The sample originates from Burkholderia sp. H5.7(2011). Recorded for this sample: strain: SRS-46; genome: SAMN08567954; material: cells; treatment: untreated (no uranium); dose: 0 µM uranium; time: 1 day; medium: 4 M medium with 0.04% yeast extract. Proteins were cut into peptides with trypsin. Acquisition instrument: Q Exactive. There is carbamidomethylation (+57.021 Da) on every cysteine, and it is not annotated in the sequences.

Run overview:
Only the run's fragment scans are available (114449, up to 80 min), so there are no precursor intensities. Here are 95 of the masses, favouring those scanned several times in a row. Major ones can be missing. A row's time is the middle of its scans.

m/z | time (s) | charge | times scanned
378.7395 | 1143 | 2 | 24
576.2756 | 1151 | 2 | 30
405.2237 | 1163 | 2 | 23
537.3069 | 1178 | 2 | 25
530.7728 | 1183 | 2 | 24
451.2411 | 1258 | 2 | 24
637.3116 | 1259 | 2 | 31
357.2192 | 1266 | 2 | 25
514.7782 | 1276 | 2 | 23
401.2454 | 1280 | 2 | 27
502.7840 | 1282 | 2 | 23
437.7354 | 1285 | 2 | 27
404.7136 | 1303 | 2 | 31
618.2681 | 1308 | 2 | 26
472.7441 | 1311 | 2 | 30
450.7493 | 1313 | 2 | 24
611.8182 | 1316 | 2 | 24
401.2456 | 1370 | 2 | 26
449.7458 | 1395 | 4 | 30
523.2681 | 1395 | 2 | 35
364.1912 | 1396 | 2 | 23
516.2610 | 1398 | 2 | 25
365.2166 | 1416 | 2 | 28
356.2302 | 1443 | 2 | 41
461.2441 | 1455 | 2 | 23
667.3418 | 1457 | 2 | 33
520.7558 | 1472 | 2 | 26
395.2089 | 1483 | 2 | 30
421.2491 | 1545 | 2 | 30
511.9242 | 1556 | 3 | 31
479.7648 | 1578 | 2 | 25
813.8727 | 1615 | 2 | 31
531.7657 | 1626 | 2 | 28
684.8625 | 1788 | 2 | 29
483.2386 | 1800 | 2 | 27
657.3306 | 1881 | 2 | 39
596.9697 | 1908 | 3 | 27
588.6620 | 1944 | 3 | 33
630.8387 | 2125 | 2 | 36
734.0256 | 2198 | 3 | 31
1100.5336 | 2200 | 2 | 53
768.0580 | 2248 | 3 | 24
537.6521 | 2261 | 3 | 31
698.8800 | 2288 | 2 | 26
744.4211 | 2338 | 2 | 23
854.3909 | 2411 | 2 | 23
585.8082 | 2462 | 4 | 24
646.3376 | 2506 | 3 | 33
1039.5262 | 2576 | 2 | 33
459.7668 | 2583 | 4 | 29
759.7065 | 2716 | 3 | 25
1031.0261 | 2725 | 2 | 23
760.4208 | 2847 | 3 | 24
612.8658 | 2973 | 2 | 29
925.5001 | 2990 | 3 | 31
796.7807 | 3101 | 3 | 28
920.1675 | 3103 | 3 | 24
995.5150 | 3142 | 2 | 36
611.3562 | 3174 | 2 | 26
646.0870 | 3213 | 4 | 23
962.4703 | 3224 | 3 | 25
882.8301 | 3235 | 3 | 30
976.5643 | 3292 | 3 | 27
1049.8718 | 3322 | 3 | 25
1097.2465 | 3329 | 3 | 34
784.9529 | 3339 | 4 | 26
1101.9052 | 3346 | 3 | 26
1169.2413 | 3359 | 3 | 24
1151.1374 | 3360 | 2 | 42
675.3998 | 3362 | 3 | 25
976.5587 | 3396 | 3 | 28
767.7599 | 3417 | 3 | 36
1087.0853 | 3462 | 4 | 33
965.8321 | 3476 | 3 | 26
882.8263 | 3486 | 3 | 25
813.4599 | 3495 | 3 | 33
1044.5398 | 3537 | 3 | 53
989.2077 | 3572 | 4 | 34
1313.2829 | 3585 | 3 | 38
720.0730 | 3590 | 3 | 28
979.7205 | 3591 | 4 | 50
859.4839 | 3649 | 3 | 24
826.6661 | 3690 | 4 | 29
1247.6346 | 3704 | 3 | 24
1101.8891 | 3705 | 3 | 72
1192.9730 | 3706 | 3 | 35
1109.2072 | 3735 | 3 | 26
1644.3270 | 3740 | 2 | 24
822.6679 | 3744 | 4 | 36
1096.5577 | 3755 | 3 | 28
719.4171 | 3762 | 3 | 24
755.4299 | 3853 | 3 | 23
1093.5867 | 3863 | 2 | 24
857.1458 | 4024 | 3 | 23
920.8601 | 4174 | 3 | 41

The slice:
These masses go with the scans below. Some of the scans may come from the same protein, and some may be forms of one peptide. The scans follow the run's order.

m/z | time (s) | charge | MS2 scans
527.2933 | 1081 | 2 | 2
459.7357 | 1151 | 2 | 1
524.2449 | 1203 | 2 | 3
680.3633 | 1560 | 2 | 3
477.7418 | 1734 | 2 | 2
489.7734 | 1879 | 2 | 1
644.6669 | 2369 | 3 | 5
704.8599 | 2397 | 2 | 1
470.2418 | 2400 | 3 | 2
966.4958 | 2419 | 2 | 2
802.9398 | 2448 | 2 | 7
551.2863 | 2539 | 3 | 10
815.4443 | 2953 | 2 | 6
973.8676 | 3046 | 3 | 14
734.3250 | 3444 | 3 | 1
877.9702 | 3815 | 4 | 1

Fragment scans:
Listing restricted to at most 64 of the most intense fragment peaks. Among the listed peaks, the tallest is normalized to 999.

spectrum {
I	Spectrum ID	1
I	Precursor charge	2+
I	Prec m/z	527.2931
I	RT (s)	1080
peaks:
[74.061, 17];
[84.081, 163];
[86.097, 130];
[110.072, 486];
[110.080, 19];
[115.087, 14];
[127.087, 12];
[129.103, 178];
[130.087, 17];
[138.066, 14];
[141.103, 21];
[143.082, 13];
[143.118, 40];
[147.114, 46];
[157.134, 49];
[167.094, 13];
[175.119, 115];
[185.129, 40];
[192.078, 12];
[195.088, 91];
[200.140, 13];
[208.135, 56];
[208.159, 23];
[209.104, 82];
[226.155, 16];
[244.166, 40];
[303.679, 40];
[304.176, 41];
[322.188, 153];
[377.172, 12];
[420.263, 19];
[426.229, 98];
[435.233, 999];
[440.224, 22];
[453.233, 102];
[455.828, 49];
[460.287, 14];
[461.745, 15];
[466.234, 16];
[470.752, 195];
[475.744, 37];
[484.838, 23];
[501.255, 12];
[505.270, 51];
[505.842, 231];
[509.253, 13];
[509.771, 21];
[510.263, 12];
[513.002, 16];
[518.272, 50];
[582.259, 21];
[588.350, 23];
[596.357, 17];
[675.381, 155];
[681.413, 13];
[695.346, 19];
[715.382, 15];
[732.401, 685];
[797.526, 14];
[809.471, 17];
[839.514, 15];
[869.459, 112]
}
Matched peaks:
- T immonium, 74.06
- L/I immonium, 86.10
- H immonium, 110.07
- a2, 157.13
- internal-HG-CO, 167.09
- y1, 175.12
- b2, 185.13
- internal-HG, 195.09
- internal-AH, 209.10
- b3-H2O, 304.18
- b3, 322.19
- y8-H2O++, 426.23
- y8++, 435.23
- y4, 460.29
- y9-H2O++, 461.75
- y9++, 470.75
- y5, 588.35
- y6, 675.38
- b7, 695.35
- y7, 732.40
- y8, 869.46
Proposed peptides:
#1 LAHGSQTAIR | 99%
Protein: Enoyl-CoA hydratase (WI38_18065, A0A102L7S3, Burkholderia ubonensis)

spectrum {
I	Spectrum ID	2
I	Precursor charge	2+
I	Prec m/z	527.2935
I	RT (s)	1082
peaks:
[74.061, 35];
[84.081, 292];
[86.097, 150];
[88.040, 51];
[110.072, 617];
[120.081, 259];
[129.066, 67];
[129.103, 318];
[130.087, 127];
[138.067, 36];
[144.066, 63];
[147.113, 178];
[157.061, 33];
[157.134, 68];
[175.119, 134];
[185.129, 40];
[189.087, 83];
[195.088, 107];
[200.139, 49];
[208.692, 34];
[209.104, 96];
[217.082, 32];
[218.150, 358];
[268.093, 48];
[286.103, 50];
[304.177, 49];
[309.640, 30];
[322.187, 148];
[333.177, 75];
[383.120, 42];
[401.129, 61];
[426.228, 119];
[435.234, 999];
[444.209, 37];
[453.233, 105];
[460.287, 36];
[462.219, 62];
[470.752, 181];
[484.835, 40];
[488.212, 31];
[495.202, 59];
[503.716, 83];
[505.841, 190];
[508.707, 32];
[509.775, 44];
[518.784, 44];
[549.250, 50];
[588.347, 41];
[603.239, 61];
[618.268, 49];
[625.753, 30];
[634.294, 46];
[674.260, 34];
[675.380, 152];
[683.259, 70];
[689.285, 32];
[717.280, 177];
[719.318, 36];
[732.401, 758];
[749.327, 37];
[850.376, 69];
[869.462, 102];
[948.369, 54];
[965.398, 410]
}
Same precursor as scan 1 and at about the same time. Shared peaks include scan 1's y1, y4, y5, y6, y7, y8, y8++ and y9++.
Matched peaks:
- T immonium, 74.06
- L/I immonium, 86.10
- H immonium, 110.07
- a2, 157.13
- y1, 175.12
- b2, 185.13
- internal-HG, 195.09
- internal-AH, 209.10
- b3-H2O, 304.18
- b3, 322.19
- y8-H2O++, 426.23
- y8++, 435.23
- y4, 460.29
- y9++, 470.75
- prec-NH3++, 518.78
- y5, 588.35
- y6, 675.38
- y7, 732.40
- y8, 869.46
Proposed peptides:
#1 LAHGSQTAIR | 99%
Protein: Enoyl-CoA hydratase (WI38_18065, A0A102L7S3, Burkholderia ubonensis)

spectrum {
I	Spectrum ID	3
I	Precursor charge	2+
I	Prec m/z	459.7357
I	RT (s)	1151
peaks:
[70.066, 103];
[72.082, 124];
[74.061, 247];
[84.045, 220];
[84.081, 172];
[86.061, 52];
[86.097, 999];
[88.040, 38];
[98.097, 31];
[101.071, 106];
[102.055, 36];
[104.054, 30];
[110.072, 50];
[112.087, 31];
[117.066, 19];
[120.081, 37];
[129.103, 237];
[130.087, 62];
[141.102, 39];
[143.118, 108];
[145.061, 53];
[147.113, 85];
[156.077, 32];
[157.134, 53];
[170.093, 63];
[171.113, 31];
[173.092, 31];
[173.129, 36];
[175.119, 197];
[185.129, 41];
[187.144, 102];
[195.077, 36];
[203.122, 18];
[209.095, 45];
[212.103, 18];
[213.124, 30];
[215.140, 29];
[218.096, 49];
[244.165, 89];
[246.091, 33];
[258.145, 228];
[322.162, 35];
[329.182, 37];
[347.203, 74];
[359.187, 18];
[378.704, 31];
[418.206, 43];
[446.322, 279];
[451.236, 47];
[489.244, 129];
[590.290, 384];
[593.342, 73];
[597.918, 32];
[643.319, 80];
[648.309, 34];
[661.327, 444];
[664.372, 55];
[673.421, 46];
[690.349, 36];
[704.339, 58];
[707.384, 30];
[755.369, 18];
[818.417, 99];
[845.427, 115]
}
Matched peaks:
- T immonium, 74.06
- E-H2O immonium, 84.05
- L/I immonium, 86.10
- E immonium, 102.06
- R-NH3 immonium, 112.09
- a2, 117.07
- internal-GL-CO, 143.12
- b2, 145.06
- internal-LA-CO, 157.13
- internal-GL, 171.11
- internal-AT, 173.09
- y1, 175.12
- internal-LA, 185.13
- b3, 258.15
- y6-H2O++, 322.16
- b4, 329.18
- y7-H2O++, 378.70
- y3, 418.21
- y4, 489.24
- y5, 590.29
- y6-H2O, 643.32
- y6, 661.33
Proposed peptides:
#1 SGLATANER | 99%
Protein: Enoyl-CoA hydratase (WI38_18065, A0A102L7S3, Burkholderia ubonensis)

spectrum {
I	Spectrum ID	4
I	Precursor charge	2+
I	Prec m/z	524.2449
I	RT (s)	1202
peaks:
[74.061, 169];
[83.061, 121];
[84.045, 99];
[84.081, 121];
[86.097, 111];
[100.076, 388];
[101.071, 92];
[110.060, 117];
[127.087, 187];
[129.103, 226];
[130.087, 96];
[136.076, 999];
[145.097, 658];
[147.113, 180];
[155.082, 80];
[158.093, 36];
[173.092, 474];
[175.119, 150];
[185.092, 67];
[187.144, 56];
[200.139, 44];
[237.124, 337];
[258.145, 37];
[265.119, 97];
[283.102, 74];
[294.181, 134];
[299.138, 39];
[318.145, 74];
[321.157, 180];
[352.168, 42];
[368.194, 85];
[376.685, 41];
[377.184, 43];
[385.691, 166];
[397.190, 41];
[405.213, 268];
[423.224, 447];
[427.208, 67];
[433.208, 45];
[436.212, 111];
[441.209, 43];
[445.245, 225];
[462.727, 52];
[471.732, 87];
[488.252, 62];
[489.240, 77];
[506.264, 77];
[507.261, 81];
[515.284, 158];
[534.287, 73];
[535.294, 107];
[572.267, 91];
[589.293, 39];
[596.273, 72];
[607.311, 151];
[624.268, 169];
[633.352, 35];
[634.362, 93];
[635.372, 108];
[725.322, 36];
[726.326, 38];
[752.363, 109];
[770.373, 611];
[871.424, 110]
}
Matched peaks: -
Proposed peptides: not identified

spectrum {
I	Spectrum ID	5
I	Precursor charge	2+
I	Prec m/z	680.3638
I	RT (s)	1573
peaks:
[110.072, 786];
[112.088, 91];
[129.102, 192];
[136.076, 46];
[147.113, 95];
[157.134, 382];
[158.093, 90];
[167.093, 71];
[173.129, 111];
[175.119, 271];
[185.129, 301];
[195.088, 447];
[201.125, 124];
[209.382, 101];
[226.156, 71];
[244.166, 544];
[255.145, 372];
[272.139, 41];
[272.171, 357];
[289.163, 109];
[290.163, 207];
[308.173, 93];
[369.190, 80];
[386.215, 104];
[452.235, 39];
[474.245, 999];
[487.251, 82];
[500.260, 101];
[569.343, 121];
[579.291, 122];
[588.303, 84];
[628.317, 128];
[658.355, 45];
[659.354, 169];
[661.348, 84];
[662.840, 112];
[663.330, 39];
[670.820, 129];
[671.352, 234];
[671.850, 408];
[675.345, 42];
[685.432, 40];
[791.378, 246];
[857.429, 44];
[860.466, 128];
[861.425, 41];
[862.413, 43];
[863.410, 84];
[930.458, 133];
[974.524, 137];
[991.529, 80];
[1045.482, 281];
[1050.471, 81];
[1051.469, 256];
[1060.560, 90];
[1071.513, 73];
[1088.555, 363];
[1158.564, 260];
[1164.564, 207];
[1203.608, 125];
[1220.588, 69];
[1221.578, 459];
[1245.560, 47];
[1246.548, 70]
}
Matched peaks: -
Proposed peptides: no peptide assigned

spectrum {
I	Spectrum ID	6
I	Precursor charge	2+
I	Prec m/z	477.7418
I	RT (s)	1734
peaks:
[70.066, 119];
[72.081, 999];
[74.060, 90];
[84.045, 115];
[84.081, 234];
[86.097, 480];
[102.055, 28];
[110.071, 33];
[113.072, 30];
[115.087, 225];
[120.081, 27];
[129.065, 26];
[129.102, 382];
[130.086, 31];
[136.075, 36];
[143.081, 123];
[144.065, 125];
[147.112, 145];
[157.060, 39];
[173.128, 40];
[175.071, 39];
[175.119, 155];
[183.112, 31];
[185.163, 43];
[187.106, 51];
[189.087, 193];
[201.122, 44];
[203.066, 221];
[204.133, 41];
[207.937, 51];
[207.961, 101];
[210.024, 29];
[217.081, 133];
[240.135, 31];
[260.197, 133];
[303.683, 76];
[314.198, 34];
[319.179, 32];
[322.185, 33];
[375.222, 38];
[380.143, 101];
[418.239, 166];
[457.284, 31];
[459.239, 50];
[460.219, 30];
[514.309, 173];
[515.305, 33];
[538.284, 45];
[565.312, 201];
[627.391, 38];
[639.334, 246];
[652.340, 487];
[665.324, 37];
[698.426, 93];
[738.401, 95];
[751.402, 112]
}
Matched peaks:
- V immonium, 72.08
- T immonium, 74.06
- K-NH3 immonium, 84.08
- L/I immonium, 86.10
- y1-H2O, 129.10
- y1-NH3, 130.09
- Y immonium, 136.08
- y1, 147.11
- a2, 189.09
- b2, 217.08
- y2, 260.20
- y3, 375.22
- internal-TYD, 380.14
- y4, 538.28
- y5, 639.33
- y6, 738.40
Proposed peptides:
#1 DTVTYDIK | 99%
Protein: Sarcosine oxidase subunit delta (VL15_00880, A0A0J5X770, Burkholderia cepacia)

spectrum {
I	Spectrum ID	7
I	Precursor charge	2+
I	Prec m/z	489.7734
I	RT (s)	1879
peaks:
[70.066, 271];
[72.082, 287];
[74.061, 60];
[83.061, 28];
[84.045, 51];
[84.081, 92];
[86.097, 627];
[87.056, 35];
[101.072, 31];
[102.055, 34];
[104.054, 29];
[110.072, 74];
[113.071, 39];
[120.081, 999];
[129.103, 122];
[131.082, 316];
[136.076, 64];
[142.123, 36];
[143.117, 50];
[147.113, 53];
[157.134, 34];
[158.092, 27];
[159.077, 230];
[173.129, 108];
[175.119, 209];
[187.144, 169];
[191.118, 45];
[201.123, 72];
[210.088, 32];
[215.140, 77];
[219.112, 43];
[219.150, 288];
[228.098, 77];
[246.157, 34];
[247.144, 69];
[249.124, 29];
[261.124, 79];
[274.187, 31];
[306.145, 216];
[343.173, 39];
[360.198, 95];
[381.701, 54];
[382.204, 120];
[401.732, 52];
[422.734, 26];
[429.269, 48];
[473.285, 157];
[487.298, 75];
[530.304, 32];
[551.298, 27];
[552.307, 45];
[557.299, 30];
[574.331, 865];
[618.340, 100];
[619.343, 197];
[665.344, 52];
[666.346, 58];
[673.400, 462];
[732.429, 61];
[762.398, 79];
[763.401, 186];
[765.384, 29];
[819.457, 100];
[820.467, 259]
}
Matched peaks:
- V immonium, 72.08
- T immonium, 74.06
- L/I immonium, 86.10
- N immonium, 87.06
- F immonium, 120.08
- a2, 131.08
- y1-NH3, 158.09
- b2, 159.08
- internal-VT-CO, 173.13
- y1, 175.12
- internal-TL-CO, 187.14
- internal-AF-CO, 191.12
- internal-VT, 201.12
- internal-TL, 215.14
- internal-AF, 219.11
- internal-FV-CO, 219.15
- y2, 246.16
- internal-FV, 247.14
- b3, 306.15
- y3-NH3, 343.17
- y3, 360.20
- y7-H2O++, 401.73
- y4, 473.29
- y5-NH3, 557.30
- y5, 574.33
- b6, 619.34
- y6, 673.40
- y7, 820.47
Proposed peptides:
#1 SAFVTLNAR | 99%
Protein: TonB-dependent siderophore receptor (DPR02_09985, A0AAQ0FEU3, Burkholderia cepacia)

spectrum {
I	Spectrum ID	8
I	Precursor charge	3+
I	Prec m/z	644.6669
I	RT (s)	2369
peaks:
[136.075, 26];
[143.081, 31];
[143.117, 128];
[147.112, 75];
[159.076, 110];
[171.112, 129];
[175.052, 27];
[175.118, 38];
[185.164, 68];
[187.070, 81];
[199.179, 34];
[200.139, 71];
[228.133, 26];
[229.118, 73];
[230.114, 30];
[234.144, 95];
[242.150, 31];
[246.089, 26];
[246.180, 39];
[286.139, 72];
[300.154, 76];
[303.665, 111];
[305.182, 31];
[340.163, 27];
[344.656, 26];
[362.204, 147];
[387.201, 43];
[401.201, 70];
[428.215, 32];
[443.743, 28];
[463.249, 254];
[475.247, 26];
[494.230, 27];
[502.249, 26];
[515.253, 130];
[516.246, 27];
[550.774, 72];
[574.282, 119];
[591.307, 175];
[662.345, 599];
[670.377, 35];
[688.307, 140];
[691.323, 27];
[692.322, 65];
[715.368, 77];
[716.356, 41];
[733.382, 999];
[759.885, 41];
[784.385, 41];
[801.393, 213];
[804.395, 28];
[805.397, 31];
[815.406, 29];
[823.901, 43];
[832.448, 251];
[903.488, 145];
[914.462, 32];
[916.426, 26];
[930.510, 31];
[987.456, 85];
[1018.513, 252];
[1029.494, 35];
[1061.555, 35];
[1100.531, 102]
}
Matched peaks:
- Y immonium, 136.08
- y1, 147.11
- b6, 688.31
- b7, 801.39
- y6-NH3, 815.41
- y6, 832.45
- b8, 914.46
- y7, 1018.51
- b9, 1100.53
Proposed peptides:
#1 LMEQEGLIWTHRYQK | 85%
Protein: Type VI secretion protein Vgr (WJ53_09085, A0AB73FZ60, Burkholderia ubonensis)

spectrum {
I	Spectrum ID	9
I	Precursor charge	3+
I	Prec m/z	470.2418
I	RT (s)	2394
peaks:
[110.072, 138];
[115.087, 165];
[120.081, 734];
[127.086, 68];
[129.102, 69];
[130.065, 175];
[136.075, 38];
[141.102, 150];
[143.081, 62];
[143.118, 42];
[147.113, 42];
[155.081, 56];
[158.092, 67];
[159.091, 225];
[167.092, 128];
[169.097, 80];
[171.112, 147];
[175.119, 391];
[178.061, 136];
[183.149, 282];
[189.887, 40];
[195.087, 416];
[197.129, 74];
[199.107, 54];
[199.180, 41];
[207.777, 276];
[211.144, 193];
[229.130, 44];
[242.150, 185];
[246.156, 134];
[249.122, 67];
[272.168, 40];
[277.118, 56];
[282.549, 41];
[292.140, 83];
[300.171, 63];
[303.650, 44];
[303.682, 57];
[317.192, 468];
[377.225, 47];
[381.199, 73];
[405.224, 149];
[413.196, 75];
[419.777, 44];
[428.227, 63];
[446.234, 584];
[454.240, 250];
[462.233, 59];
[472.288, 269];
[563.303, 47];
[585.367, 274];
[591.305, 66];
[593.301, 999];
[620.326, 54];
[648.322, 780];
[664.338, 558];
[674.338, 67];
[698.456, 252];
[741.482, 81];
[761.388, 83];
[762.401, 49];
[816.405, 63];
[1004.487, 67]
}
Matched peaks:
- H immonium, 110.07
- internal-AA-CO, 115.09
- F immonium, 120.08
- internal-GP-CO, 127.09
- internal-PA-CO, 141.10
- internal-AA, 143.08
- internal-GP, 155.08
- y1-NH3, 158.09
- W immonium, 159.09
- a2, 167.09
- internal-PA, 169.10
- y1, 175.12
- internal-PI-CO, 183.15
- b2, 195.09
- internal-PI, 211.14
- y2-NH3, 229.13
- y2, 246.16
- internal-FE-CO, 249.12
- internal-FE, 277.12
- b3, 292.14
- internal-IW, 300.17
- y3, 317.19
- a4, 377.23
- y7++, 381.20
- b4, 405.22
- y4-H2O, 428.23
- y4, 446.23
- internal-PIWG, 454.24
- a5, 563.30
- b5, 591.31
- y5, 593.30
- a6, 620.33
- b6, 648.32
- y6, 664.34
- y7, 761.39
- b8, 816.41
- y9, 1004.49
Proposed peptides:
#1 GHPIWGPAFEAAR | 99%
Protein: Type VI secretion protein (DF015_10365, A0AB74DBV3, Burkholderia ubonensis)

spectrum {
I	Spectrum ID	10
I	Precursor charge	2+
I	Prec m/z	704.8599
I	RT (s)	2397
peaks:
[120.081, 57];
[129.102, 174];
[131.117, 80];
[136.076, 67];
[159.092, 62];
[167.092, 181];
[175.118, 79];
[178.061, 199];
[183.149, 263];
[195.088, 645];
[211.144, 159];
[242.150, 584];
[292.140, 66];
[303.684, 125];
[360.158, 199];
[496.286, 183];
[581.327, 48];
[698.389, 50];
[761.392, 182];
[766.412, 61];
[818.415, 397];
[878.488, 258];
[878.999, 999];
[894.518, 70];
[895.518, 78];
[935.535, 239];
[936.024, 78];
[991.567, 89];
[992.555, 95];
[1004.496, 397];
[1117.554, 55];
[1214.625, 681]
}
The same neutral mass as scan 9, at another charge and at about the same time. The peaks in common include scan 9's b2, b3, y1, y7 and y9.
Matched peaks:
- F immonium, 120.08
- W immonium, 159.09
- a2, 167.09
- y1, 175.12
- b2, 195.09
- b3, 292.14
- y7, 761.39
- y8, 818.42
- y9, 1004.50
- y11, 1214.63
Proposed peptides:
#1 GHPIWGPAFEAAR | 99%
Protein: Type VI secretion protein (DF015_10365, A0AB74DBV3, Burkholderia ubonensis)

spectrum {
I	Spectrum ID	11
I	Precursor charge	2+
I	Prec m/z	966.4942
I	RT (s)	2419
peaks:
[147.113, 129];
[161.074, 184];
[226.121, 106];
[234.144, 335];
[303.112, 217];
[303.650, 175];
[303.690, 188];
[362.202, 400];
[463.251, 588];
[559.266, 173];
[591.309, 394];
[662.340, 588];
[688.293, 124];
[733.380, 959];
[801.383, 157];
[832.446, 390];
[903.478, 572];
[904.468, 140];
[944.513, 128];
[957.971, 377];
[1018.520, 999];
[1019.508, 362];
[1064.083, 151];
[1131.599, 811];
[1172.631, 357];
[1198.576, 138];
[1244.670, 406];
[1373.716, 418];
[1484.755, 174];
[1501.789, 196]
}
The same neutral mass as scan 8, at another charge. Recurring here: scan 8's b6, b7, y1, y6 and y7.
Matched peaks:
- y1, 147.11
- b6, 688.29
- b7, 801.38
- y6, 832.45
- prec-NH3++, 957.97
- y7, 1018.52
- y8, 1131.60
- y9, 1244.67
Proposed peptides:
#1 LMEQEGLIWTHRYQK | 90%
Protein: Type VI secretion protein Vgr (WJ53_09085, A0AB73FZ60, Burkholderia ubonensis)

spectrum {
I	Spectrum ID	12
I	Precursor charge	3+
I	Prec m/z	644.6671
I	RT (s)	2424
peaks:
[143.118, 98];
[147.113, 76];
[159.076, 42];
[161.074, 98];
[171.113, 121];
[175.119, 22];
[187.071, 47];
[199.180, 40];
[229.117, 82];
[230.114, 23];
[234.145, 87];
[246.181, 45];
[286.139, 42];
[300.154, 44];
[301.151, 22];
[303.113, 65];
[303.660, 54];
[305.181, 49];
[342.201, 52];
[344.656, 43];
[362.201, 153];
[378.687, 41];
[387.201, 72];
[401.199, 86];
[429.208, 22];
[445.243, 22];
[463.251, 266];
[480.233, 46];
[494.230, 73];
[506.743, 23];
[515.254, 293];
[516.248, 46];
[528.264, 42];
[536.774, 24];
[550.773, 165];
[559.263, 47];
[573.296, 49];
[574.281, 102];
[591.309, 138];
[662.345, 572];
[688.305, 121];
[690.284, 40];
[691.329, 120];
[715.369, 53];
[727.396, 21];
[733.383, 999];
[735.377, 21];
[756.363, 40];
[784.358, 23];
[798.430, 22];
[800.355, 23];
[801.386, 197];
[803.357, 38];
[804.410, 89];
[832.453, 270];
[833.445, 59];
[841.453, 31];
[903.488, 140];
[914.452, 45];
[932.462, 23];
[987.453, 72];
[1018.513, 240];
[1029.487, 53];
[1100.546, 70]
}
The same precursor as scan 8. The peaks in common include scan 8's b6, b7, b8, b9, y1, y6 and y7.
Matched peaks:
- y1, 147.11
- b6, 688.31
- b7-NH3, 784.36
- b7, 801.39
- y6, 832.45
- b8, 914.45
- y7, 1018.51
- b9, 1100.55
Proposed peptides:
#1 LMEQEGLIWTHRYQK | 90%
Protein: Type VI secretion protein Vgr (WJ53_09085, A0AB73FZ60, Burkholderia ubonensis)

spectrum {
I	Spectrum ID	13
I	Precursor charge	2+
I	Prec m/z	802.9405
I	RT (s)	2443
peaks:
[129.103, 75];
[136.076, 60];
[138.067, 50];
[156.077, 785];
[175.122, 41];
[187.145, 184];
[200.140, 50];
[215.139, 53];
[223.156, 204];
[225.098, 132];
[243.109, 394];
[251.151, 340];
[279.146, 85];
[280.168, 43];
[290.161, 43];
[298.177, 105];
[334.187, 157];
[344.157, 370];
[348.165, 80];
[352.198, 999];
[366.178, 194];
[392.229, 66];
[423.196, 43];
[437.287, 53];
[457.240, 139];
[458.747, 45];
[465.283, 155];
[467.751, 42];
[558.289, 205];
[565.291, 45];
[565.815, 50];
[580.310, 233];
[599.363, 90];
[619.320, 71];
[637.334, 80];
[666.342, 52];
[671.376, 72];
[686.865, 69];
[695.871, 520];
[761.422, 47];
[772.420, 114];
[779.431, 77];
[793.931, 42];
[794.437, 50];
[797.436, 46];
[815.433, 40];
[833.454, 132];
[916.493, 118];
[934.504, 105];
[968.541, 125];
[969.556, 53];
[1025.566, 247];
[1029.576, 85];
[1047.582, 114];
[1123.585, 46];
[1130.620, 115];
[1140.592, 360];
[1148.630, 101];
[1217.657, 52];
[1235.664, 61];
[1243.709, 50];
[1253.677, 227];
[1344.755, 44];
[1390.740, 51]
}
Matched peaks: -
Proposed peptides: none found

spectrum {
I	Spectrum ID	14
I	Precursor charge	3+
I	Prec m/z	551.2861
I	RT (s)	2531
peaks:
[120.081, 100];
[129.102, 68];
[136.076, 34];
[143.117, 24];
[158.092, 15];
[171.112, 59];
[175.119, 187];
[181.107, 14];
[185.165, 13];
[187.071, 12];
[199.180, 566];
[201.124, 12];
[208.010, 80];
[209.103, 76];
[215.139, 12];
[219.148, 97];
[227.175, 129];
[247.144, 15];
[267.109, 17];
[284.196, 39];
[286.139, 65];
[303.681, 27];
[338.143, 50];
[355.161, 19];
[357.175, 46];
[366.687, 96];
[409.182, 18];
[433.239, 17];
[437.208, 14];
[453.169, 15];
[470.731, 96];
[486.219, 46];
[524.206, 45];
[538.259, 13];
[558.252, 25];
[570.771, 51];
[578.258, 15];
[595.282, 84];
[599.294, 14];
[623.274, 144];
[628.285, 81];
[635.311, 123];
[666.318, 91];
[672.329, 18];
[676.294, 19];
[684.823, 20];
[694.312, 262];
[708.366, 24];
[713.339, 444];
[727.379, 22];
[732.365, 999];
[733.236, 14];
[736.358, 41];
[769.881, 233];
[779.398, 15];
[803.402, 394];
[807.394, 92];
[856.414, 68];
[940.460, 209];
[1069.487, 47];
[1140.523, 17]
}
Matched peaks: -
Proposed peptides: no reliable match

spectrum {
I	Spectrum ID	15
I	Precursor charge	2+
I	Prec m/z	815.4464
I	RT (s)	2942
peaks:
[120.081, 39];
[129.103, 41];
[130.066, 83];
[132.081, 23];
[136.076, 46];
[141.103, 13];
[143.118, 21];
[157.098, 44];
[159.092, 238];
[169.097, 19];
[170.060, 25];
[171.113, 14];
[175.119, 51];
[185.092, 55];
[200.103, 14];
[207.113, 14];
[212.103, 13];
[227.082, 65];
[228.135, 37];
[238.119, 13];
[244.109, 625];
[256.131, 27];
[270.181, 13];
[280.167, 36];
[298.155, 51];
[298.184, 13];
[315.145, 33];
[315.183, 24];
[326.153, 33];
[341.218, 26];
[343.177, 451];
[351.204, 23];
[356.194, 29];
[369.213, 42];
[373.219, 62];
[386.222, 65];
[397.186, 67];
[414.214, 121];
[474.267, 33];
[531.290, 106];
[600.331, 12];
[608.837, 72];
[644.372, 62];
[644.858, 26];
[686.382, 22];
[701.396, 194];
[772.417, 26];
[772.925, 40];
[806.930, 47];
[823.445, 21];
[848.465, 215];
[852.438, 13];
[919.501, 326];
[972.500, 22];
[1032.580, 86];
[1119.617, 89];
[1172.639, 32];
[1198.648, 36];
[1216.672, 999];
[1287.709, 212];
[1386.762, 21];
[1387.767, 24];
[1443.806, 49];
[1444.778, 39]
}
Matched peaks:
- F immonium, 120.08
- internal-GV-CO, 129.10
- internal-AP-CO, 141.10
- internal-VA-CO, 143.12
- internal-GV, 157.10
- W immonium, 159.09
- internal-AP, 169.10
- internal-VA, 171.11
- y1, 175.12
- internal-PS, 185.09
- internal-GVA, 228.14
- internal-APS-H2O, 238.12
- b2, 244.11
- internal-APS, 256.13
- a3, 315.18
- b3, 343.18
- y3-NH3, 356.19
- internal-APSI, 369.21
- y3, 373.22
- a4, 386.22
- b4, 414.21
- y4, 474.27
- y5, 531.29
- y12-NH3++, 600.33
- y12++, 608.84
- y6, 644.37
- y7, 701.40
- prec-NH3++, 806.93
- y8, 848.47
- y9, 919.50
- y10, 1032.58
- y11, 1119.62
- y12, 1216.67
- y13, 1287.71
- y15, 1443.81
Proposed peptides:
#1 WGVAPSIAFGLGTPTR | 99%
Protein: TonB-dependent siderophore receptor (DPR02_09985, A0AAQ0FEU3, Burkholderia cepacia)

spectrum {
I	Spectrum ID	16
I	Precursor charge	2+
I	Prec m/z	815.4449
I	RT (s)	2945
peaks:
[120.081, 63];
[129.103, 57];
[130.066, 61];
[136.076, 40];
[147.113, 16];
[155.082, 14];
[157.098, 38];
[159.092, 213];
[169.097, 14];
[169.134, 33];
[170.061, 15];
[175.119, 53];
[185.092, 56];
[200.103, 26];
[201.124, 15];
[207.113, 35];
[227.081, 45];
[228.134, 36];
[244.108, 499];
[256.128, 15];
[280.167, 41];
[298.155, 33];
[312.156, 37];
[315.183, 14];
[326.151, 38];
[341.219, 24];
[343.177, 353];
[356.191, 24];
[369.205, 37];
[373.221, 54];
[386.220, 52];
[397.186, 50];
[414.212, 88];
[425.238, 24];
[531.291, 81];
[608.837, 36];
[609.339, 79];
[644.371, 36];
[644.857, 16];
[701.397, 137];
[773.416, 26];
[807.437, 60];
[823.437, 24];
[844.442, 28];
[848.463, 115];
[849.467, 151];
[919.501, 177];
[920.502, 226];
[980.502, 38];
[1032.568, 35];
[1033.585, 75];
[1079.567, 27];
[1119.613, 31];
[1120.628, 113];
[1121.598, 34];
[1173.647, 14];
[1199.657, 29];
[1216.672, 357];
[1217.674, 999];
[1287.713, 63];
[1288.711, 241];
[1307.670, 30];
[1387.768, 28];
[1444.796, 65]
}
Same precursor as scan 15 and at about the same time. The peaks in common include scan 15's y7, y8, y9, y10, y11, y12, y12++ and y13.
Matched peaks:
- F immonium, 120.08
- internal-GV-CO, 129.10
- internal-GV, 157.10
- W immonium, 159.09
- internal-AP, 169.10
- y1, 175.12
- internal-PS, 185.09
- internal-SI, 201.12
- internal-GVA, 228.13
- b2, 244.11
- internal-APS, 256.13
- a3, 315.18
- b3, 343.18
- y3-NH3, 356.19
- y3, 373.22
- a4, 386.22
- b4, 414.21
- y5, 531.29
- y12++, 608.84
- y6, 644.37
- y7, 701.40
- y8, 848.46
- y9, 919.50
- y10, 1032.57
- y11, 1119.61
- y12-NH3, 1199.66
- y12, 1216.67
- y13, 1287.71
Proposed peptides:
#1 WGVAPSIAFGLGTPTR | 99%
Protein: TonB-dependent siderophore receptor (DPR02_09985, A0AAQ0FEU3, Burkholderia cepacia)

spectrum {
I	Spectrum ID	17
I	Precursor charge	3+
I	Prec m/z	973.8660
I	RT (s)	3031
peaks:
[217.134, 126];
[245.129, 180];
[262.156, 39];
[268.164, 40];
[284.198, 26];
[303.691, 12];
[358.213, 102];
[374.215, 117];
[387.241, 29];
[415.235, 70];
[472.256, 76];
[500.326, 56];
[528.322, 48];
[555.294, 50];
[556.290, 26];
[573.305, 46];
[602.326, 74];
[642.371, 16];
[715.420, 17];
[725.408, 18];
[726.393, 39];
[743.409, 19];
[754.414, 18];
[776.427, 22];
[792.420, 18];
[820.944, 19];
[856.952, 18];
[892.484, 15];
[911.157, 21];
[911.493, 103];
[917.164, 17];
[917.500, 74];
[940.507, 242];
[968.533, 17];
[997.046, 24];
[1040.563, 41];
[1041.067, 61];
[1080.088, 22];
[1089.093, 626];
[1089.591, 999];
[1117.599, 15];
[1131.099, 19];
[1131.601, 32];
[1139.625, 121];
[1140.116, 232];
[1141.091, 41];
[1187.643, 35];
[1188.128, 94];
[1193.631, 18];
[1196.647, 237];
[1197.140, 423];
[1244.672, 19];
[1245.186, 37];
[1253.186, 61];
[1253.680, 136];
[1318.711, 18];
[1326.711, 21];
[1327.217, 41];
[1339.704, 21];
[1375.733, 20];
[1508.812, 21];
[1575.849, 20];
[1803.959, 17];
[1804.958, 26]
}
Matched peaks: -
Proposed peptides: unassigned

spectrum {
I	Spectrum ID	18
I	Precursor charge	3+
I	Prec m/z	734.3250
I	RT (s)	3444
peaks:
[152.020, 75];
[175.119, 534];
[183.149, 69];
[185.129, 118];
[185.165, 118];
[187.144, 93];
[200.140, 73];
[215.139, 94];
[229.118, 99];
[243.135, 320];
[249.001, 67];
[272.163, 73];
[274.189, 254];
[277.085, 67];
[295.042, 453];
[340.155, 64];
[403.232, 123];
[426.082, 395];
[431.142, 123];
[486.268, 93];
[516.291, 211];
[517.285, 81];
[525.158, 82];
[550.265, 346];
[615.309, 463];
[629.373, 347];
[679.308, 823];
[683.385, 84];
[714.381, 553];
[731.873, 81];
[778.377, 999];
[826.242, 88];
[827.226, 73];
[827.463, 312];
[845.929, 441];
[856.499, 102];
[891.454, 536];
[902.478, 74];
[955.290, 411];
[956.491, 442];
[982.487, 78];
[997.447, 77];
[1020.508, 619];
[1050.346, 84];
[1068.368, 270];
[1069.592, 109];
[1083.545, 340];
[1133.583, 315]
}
Matched peaks: -
Proposed peptides: unknown

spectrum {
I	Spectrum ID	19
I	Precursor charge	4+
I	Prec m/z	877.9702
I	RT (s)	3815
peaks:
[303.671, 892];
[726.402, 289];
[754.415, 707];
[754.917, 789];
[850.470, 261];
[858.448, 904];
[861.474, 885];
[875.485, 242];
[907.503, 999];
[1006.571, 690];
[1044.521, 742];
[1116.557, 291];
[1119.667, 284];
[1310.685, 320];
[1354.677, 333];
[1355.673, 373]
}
Matched peaks: -
Proposed peptides: no reliable match

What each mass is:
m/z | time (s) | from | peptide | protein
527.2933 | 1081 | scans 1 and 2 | LAHGSQTAIR | Enoyl-CoA hydratase (A0A102L7S3)
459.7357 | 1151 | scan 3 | SGLATANER | Enoyl-CoA hydratase (A0A102L7S3)
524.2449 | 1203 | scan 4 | unassigned | -
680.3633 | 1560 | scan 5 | unassigned | -
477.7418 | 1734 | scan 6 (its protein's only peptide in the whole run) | DTVTYDIK | Sarcosine oxidase subunit delta (A0A0J5X770) (rests on one peptide)
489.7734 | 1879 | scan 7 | SAFVTLNAR | TonB-dependent siderophore receptor (A0AAQ0FEU3)
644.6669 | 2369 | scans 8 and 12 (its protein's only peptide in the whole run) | LMEQEGLIWTHRYQK | Type VI secretion protein Vgr (A0AB73FZ60) (rests on one peptide)
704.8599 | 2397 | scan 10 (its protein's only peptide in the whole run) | GHPIWGPAFEAAR | Type VI secretion protein (A0AB74DBV3) (rests on one peptide)
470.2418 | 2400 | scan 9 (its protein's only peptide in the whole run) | GHPIWGPAFEAAR | Type VI secretion protein (A0AB74DBV3) (rests on one peptide)
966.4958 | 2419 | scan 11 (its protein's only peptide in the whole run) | LMEQEGLIWTHRYQK | Type VI secretion protein Vgr (A0AB73FZ60) (rests on one peptide)
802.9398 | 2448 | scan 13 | unassigned | -
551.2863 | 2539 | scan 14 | unassigned | -
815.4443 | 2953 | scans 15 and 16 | WGVAPSIAFGLGTPTR | TonB-dependent siderophore receptor (A0AAQ0FEU3)
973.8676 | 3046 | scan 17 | unassigned | -
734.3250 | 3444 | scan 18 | unassigned | -
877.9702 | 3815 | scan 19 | unassigned | -

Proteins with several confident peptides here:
- Scans 1, 2 and 3: 2 peptides of Enoyl-CoA hydratase (WI38_18065, A0A102L7S3, Burkholderia ubonensis). These scans cover residues 35-43 and 212-221 of its 275 residues.
- Scans 7, 15 and 16: 2 peptides of TonB-dependent siderophore receptor (DPR02_09985, A0AAQ0FEU3, Burkholderia cepacia). These scans cover residues 233-248 and 739-747 of its 748 residues.